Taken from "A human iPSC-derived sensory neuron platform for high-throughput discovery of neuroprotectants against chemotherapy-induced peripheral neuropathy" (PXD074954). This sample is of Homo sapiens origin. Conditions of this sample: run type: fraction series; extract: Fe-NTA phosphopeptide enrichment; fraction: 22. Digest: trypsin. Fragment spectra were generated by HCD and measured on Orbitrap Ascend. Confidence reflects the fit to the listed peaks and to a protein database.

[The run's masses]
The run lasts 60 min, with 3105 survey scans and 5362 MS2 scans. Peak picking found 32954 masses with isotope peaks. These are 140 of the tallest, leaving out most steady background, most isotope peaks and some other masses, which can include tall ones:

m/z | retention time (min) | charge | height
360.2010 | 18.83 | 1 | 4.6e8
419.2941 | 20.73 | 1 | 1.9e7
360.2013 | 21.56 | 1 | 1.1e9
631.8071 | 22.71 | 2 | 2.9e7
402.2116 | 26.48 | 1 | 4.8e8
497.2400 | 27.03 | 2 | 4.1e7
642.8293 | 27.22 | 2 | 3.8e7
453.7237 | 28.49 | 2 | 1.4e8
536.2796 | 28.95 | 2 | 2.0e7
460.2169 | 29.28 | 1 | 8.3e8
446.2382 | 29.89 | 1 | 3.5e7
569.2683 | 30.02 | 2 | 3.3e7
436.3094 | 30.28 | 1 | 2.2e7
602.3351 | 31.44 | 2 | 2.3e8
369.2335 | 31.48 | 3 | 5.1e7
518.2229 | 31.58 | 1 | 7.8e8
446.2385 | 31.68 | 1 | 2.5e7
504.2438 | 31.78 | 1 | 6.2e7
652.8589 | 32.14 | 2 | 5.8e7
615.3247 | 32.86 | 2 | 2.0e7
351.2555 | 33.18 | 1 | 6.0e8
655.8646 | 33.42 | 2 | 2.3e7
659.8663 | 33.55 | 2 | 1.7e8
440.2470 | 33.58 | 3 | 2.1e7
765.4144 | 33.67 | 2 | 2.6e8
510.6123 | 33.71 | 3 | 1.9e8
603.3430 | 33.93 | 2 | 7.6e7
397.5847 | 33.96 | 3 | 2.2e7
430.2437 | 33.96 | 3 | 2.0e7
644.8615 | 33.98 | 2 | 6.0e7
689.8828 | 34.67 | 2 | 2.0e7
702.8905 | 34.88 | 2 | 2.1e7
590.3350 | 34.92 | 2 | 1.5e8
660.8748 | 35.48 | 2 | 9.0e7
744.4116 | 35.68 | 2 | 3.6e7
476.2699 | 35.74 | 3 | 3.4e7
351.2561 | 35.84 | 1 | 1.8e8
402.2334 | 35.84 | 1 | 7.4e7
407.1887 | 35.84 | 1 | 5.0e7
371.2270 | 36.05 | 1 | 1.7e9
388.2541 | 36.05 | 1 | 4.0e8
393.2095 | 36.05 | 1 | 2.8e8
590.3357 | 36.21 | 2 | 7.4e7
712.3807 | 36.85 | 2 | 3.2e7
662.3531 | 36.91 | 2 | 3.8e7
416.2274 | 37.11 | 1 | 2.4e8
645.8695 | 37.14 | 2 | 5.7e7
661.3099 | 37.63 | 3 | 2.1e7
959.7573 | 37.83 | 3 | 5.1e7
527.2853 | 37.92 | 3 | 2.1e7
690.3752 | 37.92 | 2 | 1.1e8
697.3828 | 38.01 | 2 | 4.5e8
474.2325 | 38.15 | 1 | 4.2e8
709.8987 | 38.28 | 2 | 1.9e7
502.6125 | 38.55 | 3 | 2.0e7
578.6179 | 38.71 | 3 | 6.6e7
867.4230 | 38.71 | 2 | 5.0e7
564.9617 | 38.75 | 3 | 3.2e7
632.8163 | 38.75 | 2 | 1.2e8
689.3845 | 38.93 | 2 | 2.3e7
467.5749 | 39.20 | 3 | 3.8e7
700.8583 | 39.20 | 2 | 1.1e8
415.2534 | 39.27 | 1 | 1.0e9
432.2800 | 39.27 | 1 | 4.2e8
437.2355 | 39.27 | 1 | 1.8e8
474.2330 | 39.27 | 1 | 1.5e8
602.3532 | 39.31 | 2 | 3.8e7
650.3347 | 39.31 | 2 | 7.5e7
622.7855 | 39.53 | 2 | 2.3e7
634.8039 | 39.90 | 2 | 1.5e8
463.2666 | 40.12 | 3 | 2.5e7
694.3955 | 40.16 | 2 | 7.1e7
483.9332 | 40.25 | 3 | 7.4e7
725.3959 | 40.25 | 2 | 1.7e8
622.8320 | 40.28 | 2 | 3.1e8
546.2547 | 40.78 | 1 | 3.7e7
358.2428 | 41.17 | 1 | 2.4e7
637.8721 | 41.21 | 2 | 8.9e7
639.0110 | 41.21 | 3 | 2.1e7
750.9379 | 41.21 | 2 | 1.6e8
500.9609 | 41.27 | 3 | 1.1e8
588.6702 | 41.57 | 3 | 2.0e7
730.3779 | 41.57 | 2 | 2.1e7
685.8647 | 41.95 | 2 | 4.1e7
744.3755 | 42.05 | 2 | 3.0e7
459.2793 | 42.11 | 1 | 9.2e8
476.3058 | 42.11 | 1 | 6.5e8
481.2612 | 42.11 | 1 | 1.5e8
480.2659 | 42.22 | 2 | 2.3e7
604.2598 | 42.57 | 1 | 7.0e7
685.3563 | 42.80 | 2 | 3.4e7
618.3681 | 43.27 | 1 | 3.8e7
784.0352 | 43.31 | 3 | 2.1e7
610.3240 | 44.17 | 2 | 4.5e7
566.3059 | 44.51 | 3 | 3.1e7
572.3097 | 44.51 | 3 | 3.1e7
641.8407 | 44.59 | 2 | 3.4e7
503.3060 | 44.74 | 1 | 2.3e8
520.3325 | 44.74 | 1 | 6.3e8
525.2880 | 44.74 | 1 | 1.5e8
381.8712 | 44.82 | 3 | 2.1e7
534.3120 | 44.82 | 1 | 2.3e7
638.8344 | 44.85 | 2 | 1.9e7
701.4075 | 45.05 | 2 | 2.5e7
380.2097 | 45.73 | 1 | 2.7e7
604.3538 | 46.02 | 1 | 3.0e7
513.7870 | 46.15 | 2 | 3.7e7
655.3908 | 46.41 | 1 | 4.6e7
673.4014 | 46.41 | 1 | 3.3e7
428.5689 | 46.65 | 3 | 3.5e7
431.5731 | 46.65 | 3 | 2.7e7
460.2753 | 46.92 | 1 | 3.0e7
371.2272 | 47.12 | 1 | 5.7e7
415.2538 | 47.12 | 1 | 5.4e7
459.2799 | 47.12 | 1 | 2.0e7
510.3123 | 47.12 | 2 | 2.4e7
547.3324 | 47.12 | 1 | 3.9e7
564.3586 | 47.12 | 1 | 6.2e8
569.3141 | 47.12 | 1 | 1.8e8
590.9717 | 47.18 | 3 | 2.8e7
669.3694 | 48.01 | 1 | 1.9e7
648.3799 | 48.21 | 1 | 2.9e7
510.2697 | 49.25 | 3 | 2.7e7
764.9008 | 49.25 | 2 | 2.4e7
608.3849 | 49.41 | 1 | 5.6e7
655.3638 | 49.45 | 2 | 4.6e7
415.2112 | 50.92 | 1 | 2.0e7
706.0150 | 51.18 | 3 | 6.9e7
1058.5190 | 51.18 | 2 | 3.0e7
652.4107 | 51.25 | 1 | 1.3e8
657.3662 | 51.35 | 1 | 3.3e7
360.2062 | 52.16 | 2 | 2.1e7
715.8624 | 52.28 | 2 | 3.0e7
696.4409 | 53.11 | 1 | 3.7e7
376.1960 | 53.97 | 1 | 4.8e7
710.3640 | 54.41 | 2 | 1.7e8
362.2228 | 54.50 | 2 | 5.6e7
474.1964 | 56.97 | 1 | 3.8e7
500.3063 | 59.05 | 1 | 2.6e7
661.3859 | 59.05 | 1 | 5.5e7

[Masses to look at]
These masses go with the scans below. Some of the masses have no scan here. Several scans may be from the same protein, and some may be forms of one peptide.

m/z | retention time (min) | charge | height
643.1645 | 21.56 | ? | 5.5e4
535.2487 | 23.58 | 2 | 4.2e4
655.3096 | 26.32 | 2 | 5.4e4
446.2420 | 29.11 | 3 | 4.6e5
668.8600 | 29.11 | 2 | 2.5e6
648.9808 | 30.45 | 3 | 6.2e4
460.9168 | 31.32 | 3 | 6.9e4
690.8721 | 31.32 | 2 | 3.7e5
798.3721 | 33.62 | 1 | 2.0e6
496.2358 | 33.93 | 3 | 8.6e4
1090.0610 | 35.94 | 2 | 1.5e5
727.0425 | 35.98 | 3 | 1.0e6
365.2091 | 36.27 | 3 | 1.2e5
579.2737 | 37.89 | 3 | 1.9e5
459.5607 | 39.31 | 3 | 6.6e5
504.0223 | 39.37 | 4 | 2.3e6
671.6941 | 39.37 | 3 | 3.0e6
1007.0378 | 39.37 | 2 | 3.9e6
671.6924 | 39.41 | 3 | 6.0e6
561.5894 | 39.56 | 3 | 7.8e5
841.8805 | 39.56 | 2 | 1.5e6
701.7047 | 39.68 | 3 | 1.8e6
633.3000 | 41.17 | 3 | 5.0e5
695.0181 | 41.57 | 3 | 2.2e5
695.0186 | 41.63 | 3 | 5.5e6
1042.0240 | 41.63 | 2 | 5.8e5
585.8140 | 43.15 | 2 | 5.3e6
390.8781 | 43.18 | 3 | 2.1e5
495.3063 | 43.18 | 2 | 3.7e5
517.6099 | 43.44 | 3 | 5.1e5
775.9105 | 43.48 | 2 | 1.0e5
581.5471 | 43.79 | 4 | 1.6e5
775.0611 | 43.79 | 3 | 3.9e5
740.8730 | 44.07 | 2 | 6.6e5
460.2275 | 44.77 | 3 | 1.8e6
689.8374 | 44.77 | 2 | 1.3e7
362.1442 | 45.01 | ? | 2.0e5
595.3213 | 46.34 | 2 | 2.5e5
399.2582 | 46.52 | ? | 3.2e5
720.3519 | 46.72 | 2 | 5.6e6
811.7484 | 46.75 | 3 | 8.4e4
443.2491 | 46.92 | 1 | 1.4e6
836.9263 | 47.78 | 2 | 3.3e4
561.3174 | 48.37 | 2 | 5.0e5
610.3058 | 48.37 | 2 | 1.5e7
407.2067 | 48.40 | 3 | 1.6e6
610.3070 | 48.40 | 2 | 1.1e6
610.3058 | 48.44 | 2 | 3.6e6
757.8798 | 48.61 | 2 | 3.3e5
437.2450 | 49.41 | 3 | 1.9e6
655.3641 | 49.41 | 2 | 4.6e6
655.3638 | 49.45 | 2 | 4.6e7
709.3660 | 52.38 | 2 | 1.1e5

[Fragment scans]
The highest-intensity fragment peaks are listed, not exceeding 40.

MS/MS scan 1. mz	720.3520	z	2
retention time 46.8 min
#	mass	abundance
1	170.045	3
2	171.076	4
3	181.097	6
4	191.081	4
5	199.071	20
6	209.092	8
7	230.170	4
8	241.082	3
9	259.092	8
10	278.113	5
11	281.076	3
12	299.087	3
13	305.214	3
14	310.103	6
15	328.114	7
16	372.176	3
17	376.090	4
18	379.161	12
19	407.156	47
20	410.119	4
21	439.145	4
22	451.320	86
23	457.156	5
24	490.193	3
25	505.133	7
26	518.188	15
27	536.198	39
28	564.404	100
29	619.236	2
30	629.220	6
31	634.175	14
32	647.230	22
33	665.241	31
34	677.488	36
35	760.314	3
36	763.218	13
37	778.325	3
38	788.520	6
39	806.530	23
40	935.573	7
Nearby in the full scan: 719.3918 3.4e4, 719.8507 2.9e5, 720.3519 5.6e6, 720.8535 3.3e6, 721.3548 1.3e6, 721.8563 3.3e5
Peak labels:
451.32: y1 +K(tmtpro)
564.40: y2 +I
677.49: y3 +L
763.22: b5
665.24: b5-H3PO4
778.33: b6-H3PO4
305.21: tag ion
Proposed peptide: (ac)-MQT(ph)S(ph)ILIK(tmtpro) 25% or other 75%
Protein: Putative disintegrin and metalloproteinase domain-containing protein 5 (ADAM5, Q6NVV9), if the peptide is right

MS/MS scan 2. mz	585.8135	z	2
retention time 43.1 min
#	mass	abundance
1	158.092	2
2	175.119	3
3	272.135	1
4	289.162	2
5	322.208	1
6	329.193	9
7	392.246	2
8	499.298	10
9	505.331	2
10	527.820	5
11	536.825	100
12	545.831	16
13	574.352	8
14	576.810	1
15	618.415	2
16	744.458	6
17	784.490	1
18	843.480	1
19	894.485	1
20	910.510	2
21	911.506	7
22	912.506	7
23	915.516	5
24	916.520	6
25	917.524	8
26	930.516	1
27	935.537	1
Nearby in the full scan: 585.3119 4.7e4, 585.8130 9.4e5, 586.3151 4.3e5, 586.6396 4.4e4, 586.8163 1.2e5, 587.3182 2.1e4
Peak labels:
175.12: y1 +R
289.16: y3 +GG
499.30: y5 +PL
392.25: b1 +(tmtpro)-S
505.33: b2 +L
158.09: y1-NH3
272.14: y3-NH3
574.35: b3-H3PO4
784.49: b5-H3PO4
536.83: prec-H3PO4++
576.81: prec-H2O++
Proposed peptide: (tmtpro)-SLS(ph)PLGGR 98%
Protein: Cyclin-dependent kinase 13 (CDK13, Q14004)

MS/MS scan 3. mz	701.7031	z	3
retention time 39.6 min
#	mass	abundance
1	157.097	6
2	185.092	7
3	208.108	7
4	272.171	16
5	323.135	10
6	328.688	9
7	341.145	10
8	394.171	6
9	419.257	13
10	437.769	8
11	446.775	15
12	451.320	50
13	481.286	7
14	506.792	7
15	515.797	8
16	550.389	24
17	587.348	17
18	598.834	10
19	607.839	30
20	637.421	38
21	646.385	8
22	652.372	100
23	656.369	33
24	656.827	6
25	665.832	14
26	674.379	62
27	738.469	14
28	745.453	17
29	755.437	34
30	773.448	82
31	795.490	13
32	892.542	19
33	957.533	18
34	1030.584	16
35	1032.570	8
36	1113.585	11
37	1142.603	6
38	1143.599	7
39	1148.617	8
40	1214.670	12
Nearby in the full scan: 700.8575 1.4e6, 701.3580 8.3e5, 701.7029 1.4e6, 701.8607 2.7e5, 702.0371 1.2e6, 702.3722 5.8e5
Peak labels:
451.32: y1 +K(tmtpro)
550.39: y2 +V
637.42: y3 +S
738.47: y4 +T
795.49: y5 +G
892.54: y6 +P
446.78: y6++
665.83: y10++
419.26: b2 +(tmtpro)-GG
587.35: b4 +PA
674.38: b5 +S
773.45: b6 +V
957.53: b8 +PS
437.77: y6-H2O++
481.29: y7-H3PO4++
656.83: y10-H2O++
656.37: b5-H2O
755.44: b6-H2O
1113.59: b10-H3PO4
646.39: a5
745.45: a6
157.10: internal-PS-CO
185.09: internal-PS
Proposed peptide: (tmtpro)-GGPASVPSSS(ph)PGTSVK(tmtpro) 90% or (tmtpro)-GGPASVPSS(ph)SPGTSVK(tmtpro) 5%
The site of the modification is ambiguous.
Protein: Cytoplasmic dynein 1 light intermediate chain 2 (DYNC1LI2, O43237)

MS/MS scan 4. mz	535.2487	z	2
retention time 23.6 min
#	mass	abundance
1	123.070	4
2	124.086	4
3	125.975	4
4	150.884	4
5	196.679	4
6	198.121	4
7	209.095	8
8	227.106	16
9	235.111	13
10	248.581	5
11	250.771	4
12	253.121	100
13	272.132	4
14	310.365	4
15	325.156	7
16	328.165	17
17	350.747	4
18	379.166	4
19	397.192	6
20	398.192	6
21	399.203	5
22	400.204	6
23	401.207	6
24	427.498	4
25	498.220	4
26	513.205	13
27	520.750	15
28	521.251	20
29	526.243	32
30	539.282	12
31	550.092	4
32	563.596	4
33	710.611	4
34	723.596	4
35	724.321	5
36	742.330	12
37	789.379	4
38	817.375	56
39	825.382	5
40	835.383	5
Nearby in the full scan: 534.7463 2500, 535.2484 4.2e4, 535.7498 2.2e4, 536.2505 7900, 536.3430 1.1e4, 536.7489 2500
Peak labels: no ion series assigned
Proposed peptide: unidentified

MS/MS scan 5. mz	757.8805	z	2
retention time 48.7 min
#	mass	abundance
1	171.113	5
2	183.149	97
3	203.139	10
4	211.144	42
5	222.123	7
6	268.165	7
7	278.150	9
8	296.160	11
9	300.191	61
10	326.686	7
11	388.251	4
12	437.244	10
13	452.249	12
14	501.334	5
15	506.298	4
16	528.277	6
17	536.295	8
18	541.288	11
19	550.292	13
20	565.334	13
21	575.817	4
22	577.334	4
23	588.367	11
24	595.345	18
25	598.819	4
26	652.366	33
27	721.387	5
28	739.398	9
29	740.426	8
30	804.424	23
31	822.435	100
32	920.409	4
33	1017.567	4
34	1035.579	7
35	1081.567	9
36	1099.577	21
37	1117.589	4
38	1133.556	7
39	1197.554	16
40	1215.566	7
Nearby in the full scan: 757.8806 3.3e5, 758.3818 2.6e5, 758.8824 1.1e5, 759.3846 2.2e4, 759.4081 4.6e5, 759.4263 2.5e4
Peak labels:
203.14: y2 +IA
300.19: y3 +P
595.35: y6 +PPT
452.25: b1 +(tmtpro)-M(ox)
565.33: b2 +L
652.37: b3 +S
739.40: b4 +S
920.41: b5 +T(ph)
1215.57: b8 +PPT
577.33: y6-H2O
501.33: b2-CH4SO
588.37: b3-CH4SO
721.39: b4-H2O
822.44: b5-H3PO4
1117.59: b8-H3PO4
1197.55: b8-H2O
183.15: internal-PI-CO
211.14: internal-PI
278.15: internal-PPT-H2O
296.16: internal-PPT
506.30: internal-PPTPI
Proposed peptide: (tmtpro)-M(ox)LSST(ph)PPTPIA 98%
Protein: Nuclear receptor corepressor 1 (NCOR1, O75376)

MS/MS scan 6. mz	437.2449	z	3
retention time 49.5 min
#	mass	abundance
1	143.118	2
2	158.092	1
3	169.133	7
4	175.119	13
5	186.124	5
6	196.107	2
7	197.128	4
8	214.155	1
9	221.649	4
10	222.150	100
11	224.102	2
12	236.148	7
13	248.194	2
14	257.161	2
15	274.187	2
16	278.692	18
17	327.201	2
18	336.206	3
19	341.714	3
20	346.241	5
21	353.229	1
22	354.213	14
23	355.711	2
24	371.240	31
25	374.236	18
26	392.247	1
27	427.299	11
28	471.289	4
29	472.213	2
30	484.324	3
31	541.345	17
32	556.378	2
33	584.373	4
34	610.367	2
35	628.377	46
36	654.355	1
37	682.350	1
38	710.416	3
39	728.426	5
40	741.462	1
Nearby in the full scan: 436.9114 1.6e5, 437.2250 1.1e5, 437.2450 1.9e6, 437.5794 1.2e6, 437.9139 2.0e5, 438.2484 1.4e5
Peak labels:
175.12: y1 +R
274.19: y2 +V
371.24: y3 +P
186.12: y3++
484.32: y4 +I
541.35: y5 +G
628.38: y6 +S
741.46: y7 +L
472.21: b1 +(tmtpro)-S(ph)
682.35: b3 +PL
158.09: y1-NH3
257.16: y2-NH3
353.23: y3-H2O
354.21: y3-NH3
610.37: y6-H2O
471.29: b2-H3PO4
584.37: b3-H3PO4
728.43: b5-H3PO4
654.36: a3
169.13: internal-PV-CO
197.13: internal-PV
Proposed peptide: (tmtpro)-S(ph)PLSGIPVR 99%
Protein: Cytospin-B (SPECC1, Q5M775)

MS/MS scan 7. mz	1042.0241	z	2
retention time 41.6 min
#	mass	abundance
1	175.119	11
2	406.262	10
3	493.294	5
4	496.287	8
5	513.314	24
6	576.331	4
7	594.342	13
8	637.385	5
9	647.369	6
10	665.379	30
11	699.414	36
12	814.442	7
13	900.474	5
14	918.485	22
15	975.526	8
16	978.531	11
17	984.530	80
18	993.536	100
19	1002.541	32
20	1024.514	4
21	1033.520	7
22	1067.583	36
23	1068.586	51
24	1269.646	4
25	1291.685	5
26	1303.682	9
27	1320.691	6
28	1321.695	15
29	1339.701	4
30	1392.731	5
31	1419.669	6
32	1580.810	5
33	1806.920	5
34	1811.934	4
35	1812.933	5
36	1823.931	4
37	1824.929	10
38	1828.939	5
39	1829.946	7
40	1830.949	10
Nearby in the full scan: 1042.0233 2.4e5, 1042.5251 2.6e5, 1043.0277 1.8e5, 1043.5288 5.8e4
Peak labels:
175.12: y1 +R
513.31: y4 +PLQ
699.41: y6 +SV
814.44: y7 +D
1067.58: y10 +PGV
406.26: b1 +(tmtpro)-T
493.29: b2 +S
594.34: b3 +T
665.38: b4 +A
496.29: y4-NH3
1320.69: y13-H3PO4
576.33: b3-H2O
647.37: b4-H2O
918.49: b7-H3PO4
637.39: a4
Proposed peptide: (tmtpro)-TSTAPSS(ph)PGVDSVPLQR 85% or (tmtpro)-TSTAPS(ph)SPGVDSVPLQR 15%
The site of the modification is ambiguous.
Protein: Catenin delta-2 (CTNND2, Q9UQB3)

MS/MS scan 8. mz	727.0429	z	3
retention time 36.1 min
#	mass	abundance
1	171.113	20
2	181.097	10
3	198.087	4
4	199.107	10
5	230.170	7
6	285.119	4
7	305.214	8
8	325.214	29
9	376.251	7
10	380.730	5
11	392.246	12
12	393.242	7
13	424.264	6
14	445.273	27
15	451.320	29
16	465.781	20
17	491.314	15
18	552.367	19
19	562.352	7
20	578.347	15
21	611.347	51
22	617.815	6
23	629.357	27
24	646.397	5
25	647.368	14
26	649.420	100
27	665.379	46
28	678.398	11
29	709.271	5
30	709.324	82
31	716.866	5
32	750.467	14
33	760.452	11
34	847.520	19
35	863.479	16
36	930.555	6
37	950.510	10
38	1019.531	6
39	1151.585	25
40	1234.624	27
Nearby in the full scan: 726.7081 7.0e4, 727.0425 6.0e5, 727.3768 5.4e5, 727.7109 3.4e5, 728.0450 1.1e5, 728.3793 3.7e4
Peak labels:
451.32: y1 +K(tmtpro)
552.37: y2 +T
649.42: y3 +P
325.21: y3++
750.47: y4 +T
847.52: y5 +P
424.26: y5++
392.25: b1 +(tmtpro)-S
491.31: b2 +V
578.35: b3 +S
665.38: b4 +S
863.48: b6 +PT
950.51: b7 +S
1151.59: b9 +SN
930.56: y6-H3PO4
465.78: y6-H3PO4++
647.37: b4-H2O
1019.53: b8-H2O
1234.62: b10-H3PO4
171.11: internal-PT-CO
181.10: internal-PT-H2O
199.11: internal-PT
305.21: tag ion
Proposed peptide: (tmtpro)-SVSSPTSSNT(ph)PTPTK(tmtpro) 98%
Protein: Cytospin-B (SPECC1, Q5M775)

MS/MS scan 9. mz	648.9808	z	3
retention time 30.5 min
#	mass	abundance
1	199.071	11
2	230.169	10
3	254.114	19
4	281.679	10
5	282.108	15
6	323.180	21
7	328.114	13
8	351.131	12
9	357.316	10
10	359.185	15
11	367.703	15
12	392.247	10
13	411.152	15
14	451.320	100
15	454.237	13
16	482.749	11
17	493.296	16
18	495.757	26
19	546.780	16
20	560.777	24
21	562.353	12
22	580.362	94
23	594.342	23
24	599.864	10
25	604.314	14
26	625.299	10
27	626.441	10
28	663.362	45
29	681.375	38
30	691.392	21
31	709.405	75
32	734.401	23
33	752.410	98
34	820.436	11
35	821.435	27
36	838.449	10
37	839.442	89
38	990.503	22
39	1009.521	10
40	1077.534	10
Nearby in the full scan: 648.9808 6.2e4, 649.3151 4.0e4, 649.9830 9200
Peak labels:
451.32: y1 +K(tmtpro)
580.36: y2 +E
709.41: y3 +E
838.45: y4 +E
392.25: b1 +(tmtpro)-S
493.30: b2 +T
594.34: b3 +T
681.38: b4 +S
752.41: b5 +A
839.44: b6 +S
562.35: y2-H2O
281.68: y2-H2O++
691.39: y3-H2O
820.44: y4-H2O
454.24: y5-H3PO4++
663.36: b4-H2O
734.40: b5-H2O
821.44: b6-H2O
1009.52: b8-H3PO4
Proposed peptide: (tmtpro)-STTSASTS(ph)EEEK(tmtpro) 90% or (tmtpro)-STTSAST(ph)SEEEK(tmtpro) 5%
The site of the modification is ambiguous.
Protein: NF-kappa-B-activating protein (NKAP, Q8N5F7)

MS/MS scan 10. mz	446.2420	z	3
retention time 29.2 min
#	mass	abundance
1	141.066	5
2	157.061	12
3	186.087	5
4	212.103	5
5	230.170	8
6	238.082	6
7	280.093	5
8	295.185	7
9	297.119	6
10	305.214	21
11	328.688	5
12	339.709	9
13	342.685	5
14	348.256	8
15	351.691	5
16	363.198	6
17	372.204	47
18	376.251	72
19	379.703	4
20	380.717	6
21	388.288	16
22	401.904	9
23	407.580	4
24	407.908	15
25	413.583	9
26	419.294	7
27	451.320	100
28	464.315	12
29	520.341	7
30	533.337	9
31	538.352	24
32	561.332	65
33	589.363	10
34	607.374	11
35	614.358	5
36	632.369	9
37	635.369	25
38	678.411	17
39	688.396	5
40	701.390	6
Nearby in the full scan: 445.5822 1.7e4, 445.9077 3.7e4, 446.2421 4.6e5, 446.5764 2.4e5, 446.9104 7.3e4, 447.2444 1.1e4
Peak labels:
451.32: y1 +K(tmtpro)
538.35: y2 +S
376.25: b1 +(tmtpro)-A
561.33: b3 +AN
632.37: b4 +A
520.34: y2-H2O
607.37: y3-H3PO4
678.41: y4-H3PO4
339.71: y4-H3PO4++
614.36: b4-H2O
701.39: b5-H3PO4
348.26: a1
419.29: a2
533.34: a3
413.58: prec-H3PO4+++
186.09: internal-AN
305.21: tag ion
Proposed peptide: (tmtpro)-AANAS(ph)SK(tmtpro) 90%
Protein: Lethal(2) giant larvae protein homolog 1 (LLGL1, Q15334)

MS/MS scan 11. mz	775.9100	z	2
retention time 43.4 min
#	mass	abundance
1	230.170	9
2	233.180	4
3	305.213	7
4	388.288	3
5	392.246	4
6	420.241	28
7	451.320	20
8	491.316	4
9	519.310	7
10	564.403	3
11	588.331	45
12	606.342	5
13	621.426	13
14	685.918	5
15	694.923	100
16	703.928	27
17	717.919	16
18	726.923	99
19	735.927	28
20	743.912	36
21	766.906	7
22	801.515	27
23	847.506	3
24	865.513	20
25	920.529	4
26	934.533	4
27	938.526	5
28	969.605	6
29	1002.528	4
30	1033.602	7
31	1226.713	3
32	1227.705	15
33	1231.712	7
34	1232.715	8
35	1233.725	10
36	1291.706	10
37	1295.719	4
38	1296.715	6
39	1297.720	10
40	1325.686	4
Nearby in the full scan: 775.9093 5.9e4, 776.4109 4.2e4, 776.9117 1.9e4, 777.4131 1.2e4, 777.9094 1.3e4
Peak labels:
451.32: y1 +K(tmtpro)
564.40: y2 +L
621.43: y3 +G
865.51: y5 +PM(ox)
420.24: b1 +(tmtpro)-D
519.31: b2 +V
801.52: y5-CH4SO
934.53: y6-H3PO4
1033.60: y7-H3PO4
588.33: b3-H3PO4
1002.53: b7-H3PO4
392.25: a1
491.32: a2
726.92: prec-H3PO4++
743.91: prec-CH4SO++
766.91: prec-H2O++
305.21: tag ion
Proposed peptide: (tmtpro)-DVS(ph)PM(ox)GLK(tmtpro) 99%
Protein: Voltage-dependent calcium channel gamma-4 subunit (CACNG4, Q9UBN1)

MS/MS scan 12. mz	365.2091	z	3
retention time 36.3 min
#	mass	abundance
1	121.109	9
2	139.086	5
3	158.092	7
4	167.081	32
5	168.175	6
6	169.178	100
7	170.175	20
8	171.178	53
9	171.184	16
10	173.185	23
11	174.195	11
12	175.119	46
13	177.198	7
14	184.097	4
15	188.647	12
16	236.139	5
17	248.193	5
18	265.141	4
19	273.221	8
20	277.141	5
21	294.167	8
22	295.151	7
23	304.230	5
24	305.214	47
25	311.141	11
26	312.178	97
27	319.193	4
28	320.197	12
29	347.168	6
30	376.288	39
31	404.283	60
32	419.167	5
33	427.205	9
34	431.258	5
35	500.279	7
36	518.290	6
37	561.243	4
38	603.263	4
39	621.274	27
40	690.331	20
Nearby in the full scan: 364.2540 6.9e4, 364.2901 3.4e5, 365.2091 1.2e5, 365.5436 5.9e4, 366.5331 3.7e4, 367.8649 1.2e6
Peak labels: no ion series assigned
Proposed peptide: not identified

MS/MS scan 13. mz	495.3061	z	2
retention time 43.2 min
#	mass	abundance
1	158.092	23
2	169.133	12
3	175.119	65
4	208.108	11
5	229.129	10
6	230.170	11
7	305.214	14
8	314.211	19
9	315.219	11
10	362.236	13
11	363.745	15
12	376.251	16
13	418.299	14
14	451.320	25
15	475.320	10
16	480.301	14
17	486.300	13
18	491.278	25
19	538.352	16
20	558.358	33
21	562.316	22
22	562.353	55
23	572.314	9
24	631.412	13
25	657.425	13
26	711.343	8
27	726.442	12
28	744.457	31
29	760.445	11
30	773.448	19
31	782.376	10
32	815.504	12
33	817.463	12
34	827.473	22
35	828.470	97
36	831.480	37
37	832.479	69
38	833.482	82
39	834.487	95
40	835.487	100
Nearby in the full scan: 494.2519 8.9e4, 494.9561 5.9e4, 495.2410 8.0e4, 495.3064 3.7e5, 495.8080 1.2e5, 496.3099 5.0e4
Peak labels:
175.12: y1 +R
572.31: y6
418.30: b1 +(tmtpro)-L
475.32: b2 +G
657.43: b4 +S(-h2o)L
744.46: b5 +S
158.09: y1-NH3
229.13: y2-NH3
726.44: b5-H2O
486.30: prec-H2O++
305.21: tag ion
Proposed peptide: (tmtpro)-LGS(-h2o)LSAR 30% or (tmtpro)-LGSLS(-h2o)AR 30% or other 40%
The site of the modification is ambiguous.
Protein: Centrosomal protein of 170 kDa (CEP170, Q5SW79) (or a close relative), if the peptide is right

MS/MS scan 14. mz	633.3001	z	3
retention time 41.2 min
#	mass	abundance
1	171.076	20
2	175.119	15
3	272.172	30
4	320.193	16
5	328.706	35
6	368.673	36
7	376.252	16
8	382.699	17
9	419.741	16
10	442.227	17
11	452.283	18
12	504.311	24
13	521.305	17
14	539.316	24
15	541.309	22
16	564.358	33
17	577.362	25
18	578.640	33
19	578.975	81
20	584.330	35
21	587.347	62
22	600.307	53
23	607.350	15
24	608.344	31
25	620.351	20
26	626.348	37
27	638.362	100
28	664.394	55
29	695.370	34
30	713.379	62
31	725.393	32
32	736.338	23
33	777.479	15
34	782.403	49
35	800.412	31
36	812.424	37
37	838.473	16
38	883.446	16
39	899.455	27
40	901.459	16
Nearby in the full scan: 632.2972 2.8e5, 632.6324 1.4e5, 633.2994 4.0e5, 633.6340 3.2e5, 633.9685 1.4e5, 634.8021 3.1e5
Peak labels:
175.12: y1 +R
272.17: y2 +P
736.34: y6
368.67: y6++
452.28: b1 +(tmtpro)-F
539.32: b2 +S
626.35: b3 +S
713.38: b4 +S
800.41: b5 +S
901.46: b6 +T
541.31: y5-H3PO4
638.36: y6-H3PO4
725.39: y7-H3PO4
812.42: y8-H3PO4
899.46: y9-H3PO4
521.31: b2-H2O
695.37: b4-H2O
782.40: b5-H2O
883.45: b6-H2O
Proposed peptide: (tmtpro)-FSSSSTSSSPSS(ph)LPR 70% or (tmtpro)-FSSSSTSSSPS(ph)SLPR 30%
The site of the modification is ambiguous.
Protein: DNA damage-inducible transcript 4 protein (DDIT4, Q9NX09)

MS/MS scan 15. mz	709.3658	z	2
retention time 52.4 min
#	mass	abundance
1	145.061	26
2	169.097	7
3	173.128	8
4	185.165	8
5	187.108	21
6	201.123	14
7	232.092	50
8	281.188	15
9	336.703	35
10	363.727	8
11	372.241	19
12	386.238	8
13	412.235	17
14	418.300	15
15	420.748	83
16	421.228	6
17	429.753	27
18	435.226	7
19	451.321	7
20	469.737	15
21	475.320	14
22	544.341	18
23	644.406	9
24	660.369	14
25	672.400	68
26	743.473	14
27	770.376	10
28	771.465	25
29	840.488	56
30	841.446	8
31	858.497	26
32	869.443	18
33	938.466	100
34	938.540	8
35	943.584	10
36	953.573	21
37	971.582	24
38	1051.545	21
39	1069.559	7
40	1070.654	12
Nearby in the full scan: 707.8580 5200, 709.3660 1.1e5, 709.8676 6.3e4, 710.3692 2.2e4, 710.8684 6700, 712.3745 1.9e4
Peak labels:
418.30: b1 +(tmtpro)-L
475.32: b2 +G
770.38: b4 +S(ph)Q
869.44: b5 +V
1069.56: b7 +SL
145.06: y2-H2O
232.09: y3-H2O
544.34: b3-H3PO4
672.40: b4-H3PO4
771.47: b5-H3PO4
858.50: b6-H3PO4
938.47: b6-H2O
971.58: b7-H3PO4
1051.55: b7-H2O
1070.65: b8-H3PO4
841.45: a5
660.37: prec-H3PO4++
169.10: internal-VS-H2O
173.13: internal-SL-CO
187.11: internal-VS
201.12: internal-SL
Proposed peptide: (tmtpro)-LGS(ph)QVSLVSGS 99%
Protein: Protein KIBRA (WWC1, Q8IX03)

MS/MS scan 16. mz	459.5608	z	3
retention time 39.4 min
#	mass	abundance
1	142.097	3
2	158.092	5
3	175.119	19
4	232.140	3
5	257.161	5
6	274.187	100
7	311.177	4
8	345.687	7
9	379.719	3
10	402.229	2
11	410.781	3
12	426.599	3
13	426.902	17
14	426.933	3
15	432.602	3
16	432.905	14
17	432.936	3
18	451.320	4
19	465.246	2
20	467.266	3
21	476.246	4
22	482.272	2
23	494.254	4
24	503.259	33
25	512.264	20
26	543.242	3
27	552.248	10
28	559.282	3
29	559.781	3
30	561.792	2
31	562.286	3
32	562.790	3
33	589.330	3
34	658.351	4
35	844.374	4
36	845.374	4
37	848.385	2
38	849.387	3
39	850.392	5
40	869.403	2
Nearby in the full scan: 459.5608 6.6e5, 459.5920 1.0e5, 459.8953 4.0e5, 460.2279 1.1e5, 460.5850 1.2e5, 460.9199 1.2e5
Peak labels:
175.12: y1 +R
274.19: y2 +V
476.25: y4 +SD
589.33: y5 +L
465.25: b1 +(tmtpro)-C(cam)
311.18: b2++ +R
552.25: b6++
158.09: y1-NH3
257.16: y2-NH3
658.35: y6-H3PO4
345.69: b3-H3PO4++
402.23: b4-H3PO4++
503.26: b6-H3PO4++
543.24: b6-H2O++
426.90: prec-H3PO4+++
Proposed peptide: (tmtpro)-C(cam)RS(ph)LSDVR 99%
Protein: Proline-rich transmembrane protein 3 (PRRT3, Q5FWE3)

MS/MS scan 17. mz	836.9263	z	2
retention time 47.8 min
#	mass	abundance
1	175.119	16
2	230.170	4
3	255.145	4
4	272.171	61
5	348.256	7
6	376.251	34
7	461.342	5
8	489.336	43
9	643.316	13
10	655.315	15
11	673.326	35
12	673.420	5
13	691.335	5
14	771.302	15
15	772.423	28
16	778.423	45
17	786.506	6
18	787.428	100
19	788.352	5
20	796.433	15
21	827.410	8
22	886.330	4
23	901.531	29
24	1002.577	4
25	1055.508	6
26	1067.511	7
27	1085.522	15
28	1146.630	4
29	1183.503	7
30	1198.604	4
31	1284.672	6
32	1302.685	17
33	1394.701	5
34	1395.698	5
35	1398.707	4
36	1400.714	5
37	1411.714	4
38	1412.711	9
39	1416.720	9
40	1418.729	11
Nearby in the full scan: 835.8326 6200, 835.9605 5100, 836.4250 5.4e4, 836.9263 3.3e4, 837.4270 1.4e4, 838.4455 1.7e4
Peak labels:
175.12: y1 +R
272.17: y2 +P
771.30: y7
886.33: y8 +N(deam)
1183.50: y11 +PSL
376.25: b1 +(tmtpro)-A
489.34: b2 +L
673.42: b4 +PS
786.51: b5 +L
901.53: b6 +N(deam)
1002.58: b7 +T
255.15: y2-NH3
673.33: y7-H3PO4
788.35: y8-H3PO4
1085.52: y11-H3PO4
1198.60: y12-H3PO4
1302.69: b11-H3PO4
348.26: a1
461.34: a2
787.43: prec-H3PO4++
827.41: prec-H2O++
Proposed peptide: (tmtpro)-ALPSLN(deam)TGS(ph)SSPR isolated at M+1 85% or other 15%
Protein: TRAF-type zinc finger domain-containing protein 1 (TRAFD1, O14545)

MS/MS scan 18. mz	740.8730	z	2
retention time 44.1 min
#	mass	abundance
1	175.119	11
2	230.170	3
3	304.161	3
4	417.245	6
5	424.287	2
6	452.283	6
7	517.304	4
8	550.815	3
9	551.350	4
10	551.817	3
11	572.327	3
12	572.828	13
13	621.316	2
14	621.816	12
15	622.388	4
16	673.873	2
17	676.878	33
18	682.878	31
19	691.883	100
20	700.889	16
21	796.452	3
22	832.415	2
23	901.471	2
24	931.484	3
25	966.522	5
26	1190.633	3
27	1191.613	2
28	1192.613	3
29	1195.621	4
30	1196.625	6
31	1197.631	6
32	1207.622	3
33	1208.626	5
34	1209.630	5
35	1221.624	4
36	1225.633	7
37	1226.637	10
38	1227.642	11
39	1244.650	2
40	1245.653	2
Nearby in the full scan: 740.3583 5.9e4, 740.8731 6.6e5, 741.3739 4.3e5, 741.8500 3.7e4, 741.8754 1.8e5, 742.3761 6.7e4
Peak labels:
175.12: y1 +R
304.16: y2 +E
417.25: y3 +I
452.28: b1 +(tmtpro)-F
551.35: b2 +V
622.39: b3 +A
796.45: b5 +SS
832.42: y8-H3PO4
931.48: y9-H3PO4
966.52: b7-H3PO4
424.29: a1
691.88: prec-H3PO4++
Proposed peptide: (tmtpro)-FVASSS(ph)TIER 45% or (tmtpro)-FVASSST(ph)IER 45%
The site of the modification is ambiguous.
Protein: Catenin delta-2 (CTNND2, Q9UQB3)

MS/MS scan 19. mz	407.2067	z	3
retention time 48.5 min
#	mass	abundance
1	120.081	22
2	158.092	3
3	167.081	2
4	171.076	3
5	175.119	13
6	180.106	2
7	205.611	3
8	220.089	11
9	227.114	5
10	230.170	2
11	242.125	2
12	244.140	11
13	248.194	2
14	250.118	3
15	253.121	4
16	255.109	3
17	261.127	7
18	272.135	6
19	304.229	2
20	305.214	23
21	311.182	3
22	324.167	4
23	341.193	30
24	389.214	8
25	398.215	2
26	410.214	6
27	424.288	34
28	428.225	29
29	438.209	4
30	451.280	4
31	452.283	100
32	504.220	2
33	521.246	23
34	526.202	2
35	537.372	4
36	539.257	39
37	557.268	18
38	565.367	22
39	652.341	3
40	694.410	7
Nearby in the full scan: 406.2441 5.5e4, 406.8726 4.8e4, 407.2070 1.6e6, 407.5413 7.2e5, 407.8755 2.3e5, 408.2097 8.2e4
Peak labels:
175.12: y1 +R
220.09: y3++ +PS(ph)
526.20: y4 +S
452.28: b1 +(tmtpro)-F
565.37: b2 +L
694.41: b3 +E
158.09: y1-NH3
244.14: y2-H3PO4
341.19: y3-H3PO4
428.23: y4-H3PO4
557.27: y5-H3PO4
424.29: a1
537.37: a2
120.08: imm. F
305.21: tag ion
Proposed peptide: (tmtpro)-FLESPS(ph)R 95%
Protein: YEATS domain-containing protein 2 (YEATS2, Q9ULM3)

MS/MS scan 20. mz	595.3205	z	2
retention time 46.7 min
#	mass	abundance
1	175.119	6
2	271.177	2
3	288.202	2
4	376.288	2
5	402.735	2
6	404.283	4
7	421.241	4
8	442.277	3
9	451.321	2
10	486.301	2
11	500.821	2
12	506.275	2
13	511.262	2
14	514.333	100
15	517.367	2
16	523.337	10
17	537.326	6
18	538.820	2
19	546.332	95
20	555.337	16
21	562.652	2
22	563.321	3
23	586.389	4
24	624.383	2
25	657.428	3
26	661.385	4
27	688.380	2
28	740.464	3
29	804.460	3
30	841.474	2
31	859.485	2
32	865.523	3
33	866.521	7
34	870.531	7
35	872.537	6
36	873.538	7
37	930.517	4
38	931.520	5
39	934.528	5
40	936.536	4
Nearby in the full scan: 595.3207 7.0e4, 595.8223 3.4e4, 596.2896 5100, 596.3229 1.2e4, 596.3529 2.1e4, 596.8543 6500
Peak labels:
175.12: y1 +R
288.20: y2 +I
506.28: y4 +AM(ox)
404.28: b1 +(tmtpro)-V
517.37: b2 +L
271.18: y2-NH3
442.28: y4-CH4SO
688.38: y6-H3PO4
586.39: b3-H3PO4
657.43: b4-H3PO4
804.46: b5-H3PO4
376.29: a1
546.33: prec-H3PO4++
563.32: prec-CH4SO++
Proposed peptide: (tmtpro)-VLS(ph)AM(ox)IR 99%
Protein: 5-hydroxymethyl-dUMP N-hydrolase (DNPH1, O43598)

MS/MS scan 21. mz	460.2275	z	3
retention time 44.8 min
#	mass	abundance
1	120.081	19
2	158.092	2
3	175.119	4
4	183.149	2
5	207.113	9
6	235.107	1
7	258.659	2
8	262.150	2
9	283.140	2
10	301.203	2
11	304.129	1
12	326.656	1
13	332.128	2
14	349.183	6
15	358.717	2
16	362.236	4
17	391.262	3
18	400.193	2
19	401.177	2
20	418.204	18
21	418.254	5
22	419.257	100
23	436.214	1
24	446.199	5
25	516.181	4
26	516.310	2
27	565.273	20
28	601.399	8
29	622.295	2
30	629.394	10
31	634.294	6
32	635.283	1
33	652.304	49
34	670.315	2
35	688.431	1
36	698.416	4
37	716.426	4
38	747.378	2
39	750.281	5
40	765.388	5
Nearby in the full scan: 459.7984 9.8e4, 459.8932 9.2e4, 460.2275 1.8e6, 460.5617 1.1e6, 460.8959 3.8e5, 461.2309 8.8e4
Peak labels:
175.12: y1 +R
262.15: y2 +S
349.18: y3 +S
516.18: y4 +S(ph)
332.13: y5++ +F
750.28: y6 +S
362.24: b1 +(tmtpro)-G
419.26: b2 +G
516.31: b3 +P
629.39: b4 +I
716.43: b5 +S
158.09: y1-NH3
418.20: y4-H3PO4
565.27: y5-H3PO4
283.14: y5-H3PO4++
652.30: y6-H3PO4
326.66: y6-H3PO4++
765.39: y7-H3PO4
698.42: b5-H2O
391.26: a2
601.40: a4
688.43: a5
207.11: internal-SF-CO
235.11: internal-SF
120.08: imm. F
Proposed peptide: (tmtpro)-GGPISFS(ph)SSR 95%
Protein: Myosin-10 (MYH10, P35580)

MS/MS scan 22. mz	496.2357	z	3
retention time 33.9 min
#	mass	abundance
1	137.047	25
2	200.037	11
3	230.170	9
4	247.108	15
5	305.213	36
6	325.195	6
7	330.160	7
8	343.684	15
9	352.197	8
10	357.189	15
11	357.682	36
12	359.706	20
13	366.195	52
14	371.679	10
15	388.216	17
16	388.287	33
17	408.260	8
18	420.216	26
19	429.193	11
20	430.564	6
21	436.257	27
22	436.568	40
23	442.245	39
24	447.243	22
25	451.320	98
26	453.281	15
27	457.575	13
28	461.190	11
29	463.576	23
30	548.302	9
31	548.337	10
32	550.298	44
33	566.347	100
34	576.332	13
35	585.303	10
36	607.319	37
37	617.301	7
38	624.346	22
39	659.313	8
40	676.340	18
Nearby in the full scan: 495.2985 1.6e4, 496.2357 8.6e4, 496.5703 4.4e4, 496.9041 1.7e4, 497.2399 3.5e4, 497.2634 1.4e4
Peak labels:
451.32: y1 +K(tmtpro)
566.35: y2 +D
436.26: b1 +(tmtpro)-M
550.30: b2 +N
607.32: b3 +G
548.34: y2-H2O
420.22: y5-H3PO4++
676.34: b4-H3PO4
408.26: a1
463.58: prec-H3PO4+++
305.21: tag ion
Proposed peptide: (tmtpro)-MNGS(ph)M(ox)DK(tmtpro) 99%
Protein: Volume-regulated anion channel subunit LRRC8A (LRRC8A, Q8IWT6)

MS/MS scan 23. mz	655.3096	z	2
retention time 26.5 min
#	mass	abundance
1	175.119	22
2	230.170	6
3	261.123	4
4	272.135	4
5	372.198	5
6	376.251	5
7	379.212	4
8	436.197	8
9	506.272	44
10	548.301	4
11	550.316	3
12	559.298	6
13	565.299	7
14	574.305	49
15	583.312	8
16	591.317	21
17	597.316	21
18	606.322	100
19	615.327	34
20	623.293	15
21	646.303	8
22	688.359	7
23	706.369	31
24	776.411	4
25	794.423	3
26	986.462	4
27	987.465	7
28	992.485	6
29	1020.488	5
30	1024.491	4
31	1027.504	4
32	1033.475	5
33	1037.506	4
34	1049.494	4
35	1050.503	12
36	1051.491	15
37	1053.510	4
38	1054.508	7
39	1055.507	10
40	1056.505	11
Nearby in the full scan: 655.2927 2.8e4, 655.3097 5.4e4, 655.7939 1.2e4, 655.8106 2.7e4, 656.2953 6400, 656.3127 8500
Peak labels:
175.12: y1 +R
506.27: y4 +PYA
376.25: b1 +(tmtpro)-A
550.32: b3 +SS
706.37: b5-H3PO4
1037.51: b8-H3PO4
606.32: prec-H3PO4++
646.30: prec-H2O++
261.12: internal-PY
Proposed peptide: (tmtpro)-ASSSS(ph)PYAR 85% or (tmtpro)-ASSS(ph)SPYAR 10%
The site of the modification is ambiguous.
Protein: Voltage-dependent calcium channel gamma-4 subunit (CACNG4, Q9UBN1)

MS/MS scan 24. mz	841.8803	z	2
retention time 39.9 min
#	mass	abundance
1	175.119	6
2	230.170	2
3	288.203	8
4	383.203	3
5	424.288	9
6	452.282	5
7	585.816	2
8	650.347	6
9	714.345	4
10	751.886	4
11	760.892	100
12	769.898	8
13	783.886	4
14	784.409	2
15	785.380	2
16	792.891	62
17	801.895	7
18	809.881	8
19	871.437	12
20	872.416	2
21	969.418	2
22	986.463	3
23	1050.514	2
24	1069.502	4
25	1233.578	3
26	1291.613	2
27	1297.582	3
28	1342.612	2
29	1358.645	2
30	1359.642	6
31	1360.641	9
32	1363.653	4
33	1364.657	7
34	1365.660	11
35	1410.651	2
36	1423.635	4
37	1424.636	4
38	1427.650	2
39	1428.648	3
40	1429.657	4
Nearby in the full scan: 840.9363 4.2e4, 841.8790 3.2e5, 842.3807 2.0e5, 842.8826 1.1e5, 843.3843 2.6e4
Peak labels:
175.12: y1 +R
288.20: y2 +L
969.42: y11
452.28: b1 +(tmtpro)-F
714.35: b3 +M(ox)D
872.42: b5 +SA
986.46: b7 +GG
784.41: y10-H3PO4
871.44: y11-H3PO4
650.35: b3-CH4SO
1050.51: b9-CH4SO
1297.58: b12-H3PO4
1410.65: b13-H3PO4
424.29: a1
792.89: prec-H3PO4++
809.88: prec-CH4SO++
Proposed peptide: (tmtpro)-FM(ox)DSAGGGAGGS(ph)LR 95%
Protein: TLR4 interactor with leucine rich repeats (TRIL, Q7L0X0)

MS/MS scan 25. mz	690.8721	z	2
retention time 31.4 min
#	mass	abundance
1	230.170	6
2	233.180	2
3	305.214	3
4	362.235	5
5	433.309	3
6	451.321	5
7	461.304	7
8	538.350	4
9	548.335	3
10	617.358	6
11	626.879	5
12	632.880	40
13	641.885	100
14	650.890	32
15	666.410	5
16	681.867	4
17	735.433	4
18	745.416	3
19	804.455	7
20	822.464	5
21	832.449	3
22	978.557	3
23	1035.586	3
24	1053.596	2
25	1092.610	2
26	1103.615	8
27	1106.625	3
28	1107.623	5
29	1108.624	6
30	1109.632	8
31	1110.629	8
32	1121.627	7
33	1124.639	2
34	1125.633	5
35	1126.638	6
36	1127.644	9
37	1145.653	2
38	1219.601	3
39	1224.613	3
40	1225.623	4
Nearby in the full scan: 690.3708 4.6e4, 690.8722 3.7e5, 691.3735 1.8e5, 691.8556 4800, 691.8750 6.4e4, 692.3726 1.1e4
Peak labels:
451.32: y1 +K(tmtpro)
538.35: y2 +S
666.41: y3 +Q
362.24: b1 +(tmtpro)-G
461.30: b2 +V
548.34: b3 +S
735.43: y4-H3PO4
822.46: y5-H3PO4
617.36: b4-H3PO4
745.42: b5-H3PO4
832.45: b6-H3PO4
433.31: a2
641.89: prec-H3PO4++
681.87: prec-H2O++
305.21: tag ion
Proposed peptide: (tmtpro)-GVSS(ph)QSK(tmtpro) 90%
Protein: Zinc finger protein 652 (ZNF652, Q9Y2D9)

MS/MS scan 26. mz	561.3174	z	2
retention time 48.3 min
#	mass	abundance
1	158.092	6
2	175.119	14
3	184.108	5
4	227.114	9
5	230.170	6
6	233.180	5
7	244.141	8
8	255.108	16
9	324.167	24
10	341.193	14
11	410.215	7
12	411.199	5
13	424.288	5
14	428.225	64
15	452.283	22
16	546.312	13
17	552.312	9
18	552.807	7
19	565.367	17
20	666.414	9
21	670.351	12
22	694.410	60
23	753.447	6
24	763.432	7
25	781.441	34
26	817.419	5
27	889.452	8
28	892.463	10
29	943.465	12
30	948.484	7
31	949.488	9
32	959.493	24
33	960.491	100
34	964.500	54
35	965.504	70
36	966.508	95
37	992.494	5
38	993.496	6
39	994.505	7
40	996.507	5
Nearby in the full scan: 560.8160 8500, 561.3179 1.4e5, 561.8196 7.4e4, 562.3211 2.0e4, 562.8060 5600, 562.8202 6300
Against scan 19, this peptide measures about 97.98 Da lighter. The peaks in common include scan 19's b1, b2, b3 and y1. Shifted by that mass: scan 19's y4 to 428.23.
Peak labels:
175.12: y1 +R
244.14: y2 +S(-h2o)
341.19: y3 +P
428.23: y4 +S
670.35: y6 +LE
452.28: b1 +(tmtpro)-F
565.37: b2 +L
694.41: b3 +E
781.44: b4 +S
158.09: y1-NH3
227.11: y2-NH3
324.17: y3-NH3
410.22: y4-H2O
411.20: y4-NH3
763.43: b4-H2O
424.29: a1
666.41: a3
753.45: a4
552.31: prec-H2O++
552.81: prec-NH3++
Proposed peptide: (tmtpro)-FLESPS(-h2o)R 90%
Protein: YEATS domain-containing protein 2 (YEATS2, Q9ULM3)

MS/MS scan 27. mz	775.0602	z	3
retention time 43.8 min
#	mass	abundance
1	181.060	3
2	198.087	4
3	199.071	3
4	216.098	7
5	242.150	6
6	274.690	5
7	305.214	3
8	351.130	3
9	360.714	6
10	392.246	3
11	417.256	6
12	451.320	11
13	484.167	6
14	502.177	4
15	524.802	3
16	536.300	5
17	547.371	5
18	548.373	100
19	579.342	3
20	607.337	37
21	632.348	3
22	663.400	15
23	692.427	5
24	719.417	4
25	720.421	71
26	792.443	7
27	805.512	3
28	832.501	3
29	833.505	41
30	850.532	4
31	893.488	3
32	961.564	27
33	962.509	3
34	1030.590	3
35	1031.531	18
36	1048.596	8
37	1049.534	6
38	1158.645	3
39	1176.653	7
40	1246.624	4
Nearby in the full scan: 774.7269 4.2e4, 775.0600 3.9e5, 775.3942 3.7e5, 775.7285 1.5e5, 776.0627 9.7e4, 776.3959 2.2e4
Peak labels:
451.32: y1 +K(tmtpro)
548.37: y2 +P
274.69: y2++
663.40: y3 +D
792.44: y4 +E
893.49: y5 +T
392.25: b1 +(tmtpro)-S
536.30: b3 +GS
607.34: b4 +A
720.42: b5 +L
833.51: b6 +L
961.56: b7 +Q
1048.60: b8 +S
1176.65: b9 +Q
962.51: y6-H3PO4
1049.53: y7-H3PO4
1030.59: b8-H2O
1158.65: b9-H2O
579.34: a4
692.43: a5
805.51: a6
198.09: internal-QS-H2O
216.10: internal-QS
242.15: internal-LQ
305.21: tag ion
Proposed peptide: (tmtpro)-SGSALLQSQSS(ph)TEDPK(tmtpro) 90% or (tmtpro)-SGSALLQSQS(ph)STEDPK(tmtpro) 5%
The site of the modification is ambiguous.
Protein: E3 ubiquitin-protein ligase BRE1A (RNF20, Q5VTR2)

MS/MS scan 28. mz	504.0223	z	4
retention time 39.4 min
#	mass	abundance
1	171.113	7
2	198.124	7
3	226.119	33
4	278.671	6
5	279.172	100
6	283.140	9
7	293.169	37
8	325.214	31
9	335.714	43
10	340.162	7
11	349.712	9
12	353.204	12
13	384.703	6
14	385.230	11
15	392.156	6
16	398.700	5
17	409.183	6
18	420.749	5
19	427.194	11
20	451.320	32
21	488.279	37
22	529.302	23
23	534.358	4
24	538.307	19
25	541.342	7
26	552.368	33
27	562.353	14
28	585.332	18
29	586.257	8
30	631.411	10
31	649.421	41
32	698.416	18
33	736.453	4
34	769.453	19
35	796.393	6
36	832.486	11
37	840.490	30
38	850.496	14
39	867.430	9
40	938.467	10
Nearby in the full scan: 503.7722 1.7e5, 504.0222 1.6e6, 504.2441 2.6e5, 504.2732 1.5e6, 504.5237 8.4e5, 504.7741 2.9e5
Peak labels:
451.32: y1 +K(tmtpro)
552.37: y2 +T
649.42: y3 +P
325.21: y3++
736.45: y4 +S
850.50: y6 +GG
538.31: y8++ +PQ
586.26: b3 +(tmtpro)-GGS(ph)
796.39: b5 +PL
867.43: b6 +A
938.47: b7 +A
534.36: y2-H2O
631.41: y3-H2O
832.49: y6-H2O
529.30: y8-H2O++
488.28: b3-H3PO4
585.33: b4-H3PO4
698.42: b5-H3PO4
769.45: b6-H3PO4
840.49: b7-H3PO4
198.12: internal-PQ-CO
226.12: internal-PQ
283.14: internal-PQG
340.16: internal-PQGG
427.19: internal-PQGGS
Proposed peptide: (tmtpro)-GGS(ph)PLAAPQGGSPTK(tmtpro) 99%
Protein: Catenin delta-2 (CTNND2, Q9UQB3)

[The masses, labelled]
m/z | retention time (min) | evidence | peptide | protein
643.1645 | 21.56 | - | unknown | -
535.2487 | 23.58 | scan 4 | unknown | -
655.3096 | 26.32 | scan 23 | (tmtpro)-ASSSS(ph)PYAR (site uncertain) | CACNG4
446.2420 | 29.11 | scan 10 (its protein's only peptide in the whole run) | (tmtpro)-AANAS(ph)SK(tmtpro) | LLGL1 (rests on one peptide)
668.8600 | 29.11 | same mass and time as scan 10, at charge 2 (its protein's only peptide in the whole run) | (tmtpro)-AANAS(ph)SK(tmtpro) | LLGL1 (rests on one peptide)
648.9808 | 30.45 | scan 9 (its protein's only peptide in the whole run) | (tmtpro)-STTSASTS(ph)EEEK(tmtpro) (site uncertain) | NKAP (rests on one peptide)
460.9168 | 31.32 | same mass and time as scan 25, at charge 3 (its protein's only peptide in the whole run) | (tmtpro)-GVSS(ph)QSK(tmtpro) | ZNF652 (rests on one peptide)
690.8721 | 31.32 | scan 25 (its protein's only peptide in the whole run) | (tmtpro)-GVSS(ph)QSK(tmtpro) | ZNF652 (rests on one peptide)
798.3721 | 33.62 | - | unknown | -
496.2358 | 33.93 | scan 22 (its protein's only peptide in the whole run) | (tmtpro)-MNGS(ph)M(ox)DK(tmtpro) | LRRC8A (rests on one peptide)
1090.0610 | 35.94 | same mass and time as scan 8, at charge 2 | (tmtpro)-SVSSPTSSNT(ph)PTPTK(tmtpro) | SPECC1
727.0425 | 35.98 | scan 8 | (tmtpro)-SVSSPTSSNT(ph)PTPTK(tmtpro) | SPECC1
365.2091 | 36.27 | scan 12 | unknown | -
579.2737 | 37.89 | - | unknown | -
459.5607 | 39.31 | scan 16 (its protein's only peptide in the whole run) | (tmtpro)-C(cam)RS(ph)LSDVR | PRRT3 (rests on one peptide)
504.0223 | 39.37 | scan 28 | (tmtpro)-GGS(ph)PLAAPQGGSPTK(tmtpro) | CTNND2
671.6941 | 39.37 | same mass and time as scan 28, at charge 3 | (tmtpro)-GGS(ph)PLAAPQGGSPTK(tmtpro) | CTNND2
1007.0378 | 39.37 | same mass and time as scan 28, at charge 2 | (tmtpro)-GGS(ph)PLAAPQGGSPTK(tmtpro) | CTNND2
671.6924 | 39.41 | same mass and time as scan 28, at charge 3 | (tmtpro)-GGS(ph)PLAAPQGGSPTK(tmtpro) | CTNND2
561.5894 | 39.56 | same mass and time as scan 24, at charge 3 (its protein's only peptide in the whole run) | (tmtpro)-FM(ox)DSAGGGAGGS(ph)LR | TRIL (rests on one peptide)
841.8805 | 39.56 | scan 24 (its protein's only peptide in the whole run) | (tmtpro)-FM(ox)DSAGGGAGGS(ph)LR | TRIL (rests on one peptide)
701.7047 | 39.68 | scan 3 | (tmtpro)-GGPASVPSSS(ph)PGTSVK(tmtpro) (site uncertain) | DYNC1LI2
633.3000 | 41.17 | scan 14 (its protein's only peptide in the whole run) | (tmtpro)-FSSSSTSSSPSS(ph)LPR (site uncertain) | DDIT4 (rests on one peptide)
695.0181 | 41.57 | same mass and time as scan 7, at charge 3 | (tmtpro)-TSTAPSS(ph)PGVDSVPLQR (site uncertain) | CTNND2
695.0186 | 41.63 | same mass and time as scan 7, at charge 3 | (tmtpro)-TSTAPSS(ph)PGVDSVPLQR (site uncertain) | CTNND2
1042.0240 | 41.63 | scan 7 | (tmtpro)-TSTAPSS(ph)PGVDSVPLQR (site uncertain) | CTNND2
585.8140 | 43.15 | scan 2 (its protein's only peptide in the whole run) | (tmtpro)-SLS(ph)PLGGR | CDK13 (rests on one peptide)
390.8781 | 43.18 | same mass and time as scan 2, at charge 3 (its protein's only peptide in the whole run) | (tmtpro)-SLS(ph)PLGGR | CDK13 (rests on one peptide)
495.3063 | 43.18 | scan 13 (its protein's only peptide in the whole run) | (tmtpro)-LGS(-h2o)LSAR (only a guess) | CEP170 (or a close relative), if the peptide is right (rests on one peptide)
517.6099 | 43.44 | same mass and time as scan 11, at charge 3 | (tmtpro)-DVS(ph)PM(ox)GLK(tmtpro) | CACNG4
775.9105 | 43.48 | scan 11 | (tmtpro)-DVS(ph)PM(ox)GLK(tmtpro) | CACNG4
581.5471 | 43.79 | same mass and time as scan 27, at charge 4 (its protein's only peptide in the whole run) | (tmtpro)-SGSALLQSQSS(ph)TEDPK(tmtpro) (site uncertain) | RNF20 (rests on one peptide)
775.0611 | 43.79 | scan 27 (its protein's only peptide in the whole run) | (tmtpro)-SGSALLQSQSS(ph)TEDPK(tmtpro) (site uncertain) | RNF20 (rests on one peptide)
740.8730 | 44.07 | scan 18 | (tmtpro)-FVASSS(ph)TIER (site uncertain) | CTNND2
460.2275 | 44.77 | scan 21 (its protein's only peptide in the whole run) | (tmtpro)-GGPISFS(ph)SSR | MYH10 (rests on one peptide)
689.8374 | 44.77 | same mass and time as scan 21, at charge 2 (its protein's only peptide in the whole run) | (tmtpro)-GGPISFS(ph)SSR | MYH10 (rests on one peptide)
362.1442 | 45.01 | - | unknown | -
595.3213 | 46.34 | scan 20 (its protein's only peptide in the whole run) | (tmtpro)-VLS(ph)AM(ox)IR | DNPH1 (rests on one peptide)
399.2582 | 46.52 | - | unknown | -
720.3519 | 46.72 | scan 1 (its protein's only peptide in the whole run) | (ac)-MQT(ph)S(ph)ILIK(tmtpro) (only a guess) | ADAM5, if the peptide is right (rests on one peptide)
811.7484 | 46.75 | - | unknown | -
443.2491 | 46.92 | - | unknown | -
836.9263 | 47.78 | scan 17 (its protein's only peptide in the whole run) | (tmtpro)-ALPSLN(deam)TGS(ph)SSPR isolated at M+1 | TRAFD1 (rests on one peptide)
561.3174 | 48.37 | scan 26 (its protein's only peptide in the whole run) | (tmtpro)-FLESPS(-h2o)R | YEATS2 (rests on one peptide)
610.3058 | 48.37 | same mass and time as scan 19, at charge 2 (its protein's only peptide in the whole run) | (tmtpro)-FLESPS(ph)R | YEATS2 (rests on one peptide)
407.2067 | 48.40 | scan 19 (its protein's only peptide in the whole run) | (tmtpro)-FLESPS(ph)R | YEATS2 (rests on one peptide)
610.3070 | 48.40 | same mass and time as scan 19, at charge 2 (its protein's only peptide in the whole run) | (tmtpro)-FLESPS(ph)R | YEATS2 (rests on one peptide)
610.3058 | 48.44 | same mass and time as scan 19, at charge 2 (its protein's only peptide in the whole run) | (tmtpro)-FLESPS(ph)R | YEATS2 (rests on one peptide)
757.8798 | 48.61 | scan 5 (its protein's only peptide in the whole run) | (tmtpro)-M(ox)LSST(ph)PPTPIA | NCOR1 (rests on one peptide)
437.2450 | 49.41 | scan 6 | (tmtpro)-S(ph)PLSGIPVR | SPECC1
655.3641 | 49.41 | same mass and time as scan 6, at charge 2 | (tmtpro)-S(ph)PLSGIPVR | SPECC1
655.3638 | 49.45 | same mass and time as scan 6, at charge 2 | (tmtpro)-S(ph)PLSGIPVR | SPECC1
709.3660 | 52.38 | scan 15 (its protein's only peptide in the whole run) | (tmtpro)-LGS(ph)QVSLVSGS | WWC1 (rests on one peptide)

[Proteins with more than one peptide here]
- Scans 6 and 8: 2 peptides of Cytospin-B (SPECC1, Q5M775). These scans cover residues 131-145 and 847-855 of its 1068 residues.
- Scans 7, 18 and 28: 3 peptides of Catenin delta-2 (CTNND2, Q9UQB3). These scans cover residues 265-279, 455-471 and 1036-1045 of its 1225 residues.
- Scans 11 and 23: 2 peptides of Voltage-dependent calcium channel gamma-4 subunit (CACNG4, Q9UBN1). These scans cover residues 224-232 and 257-264 of its 327 residues.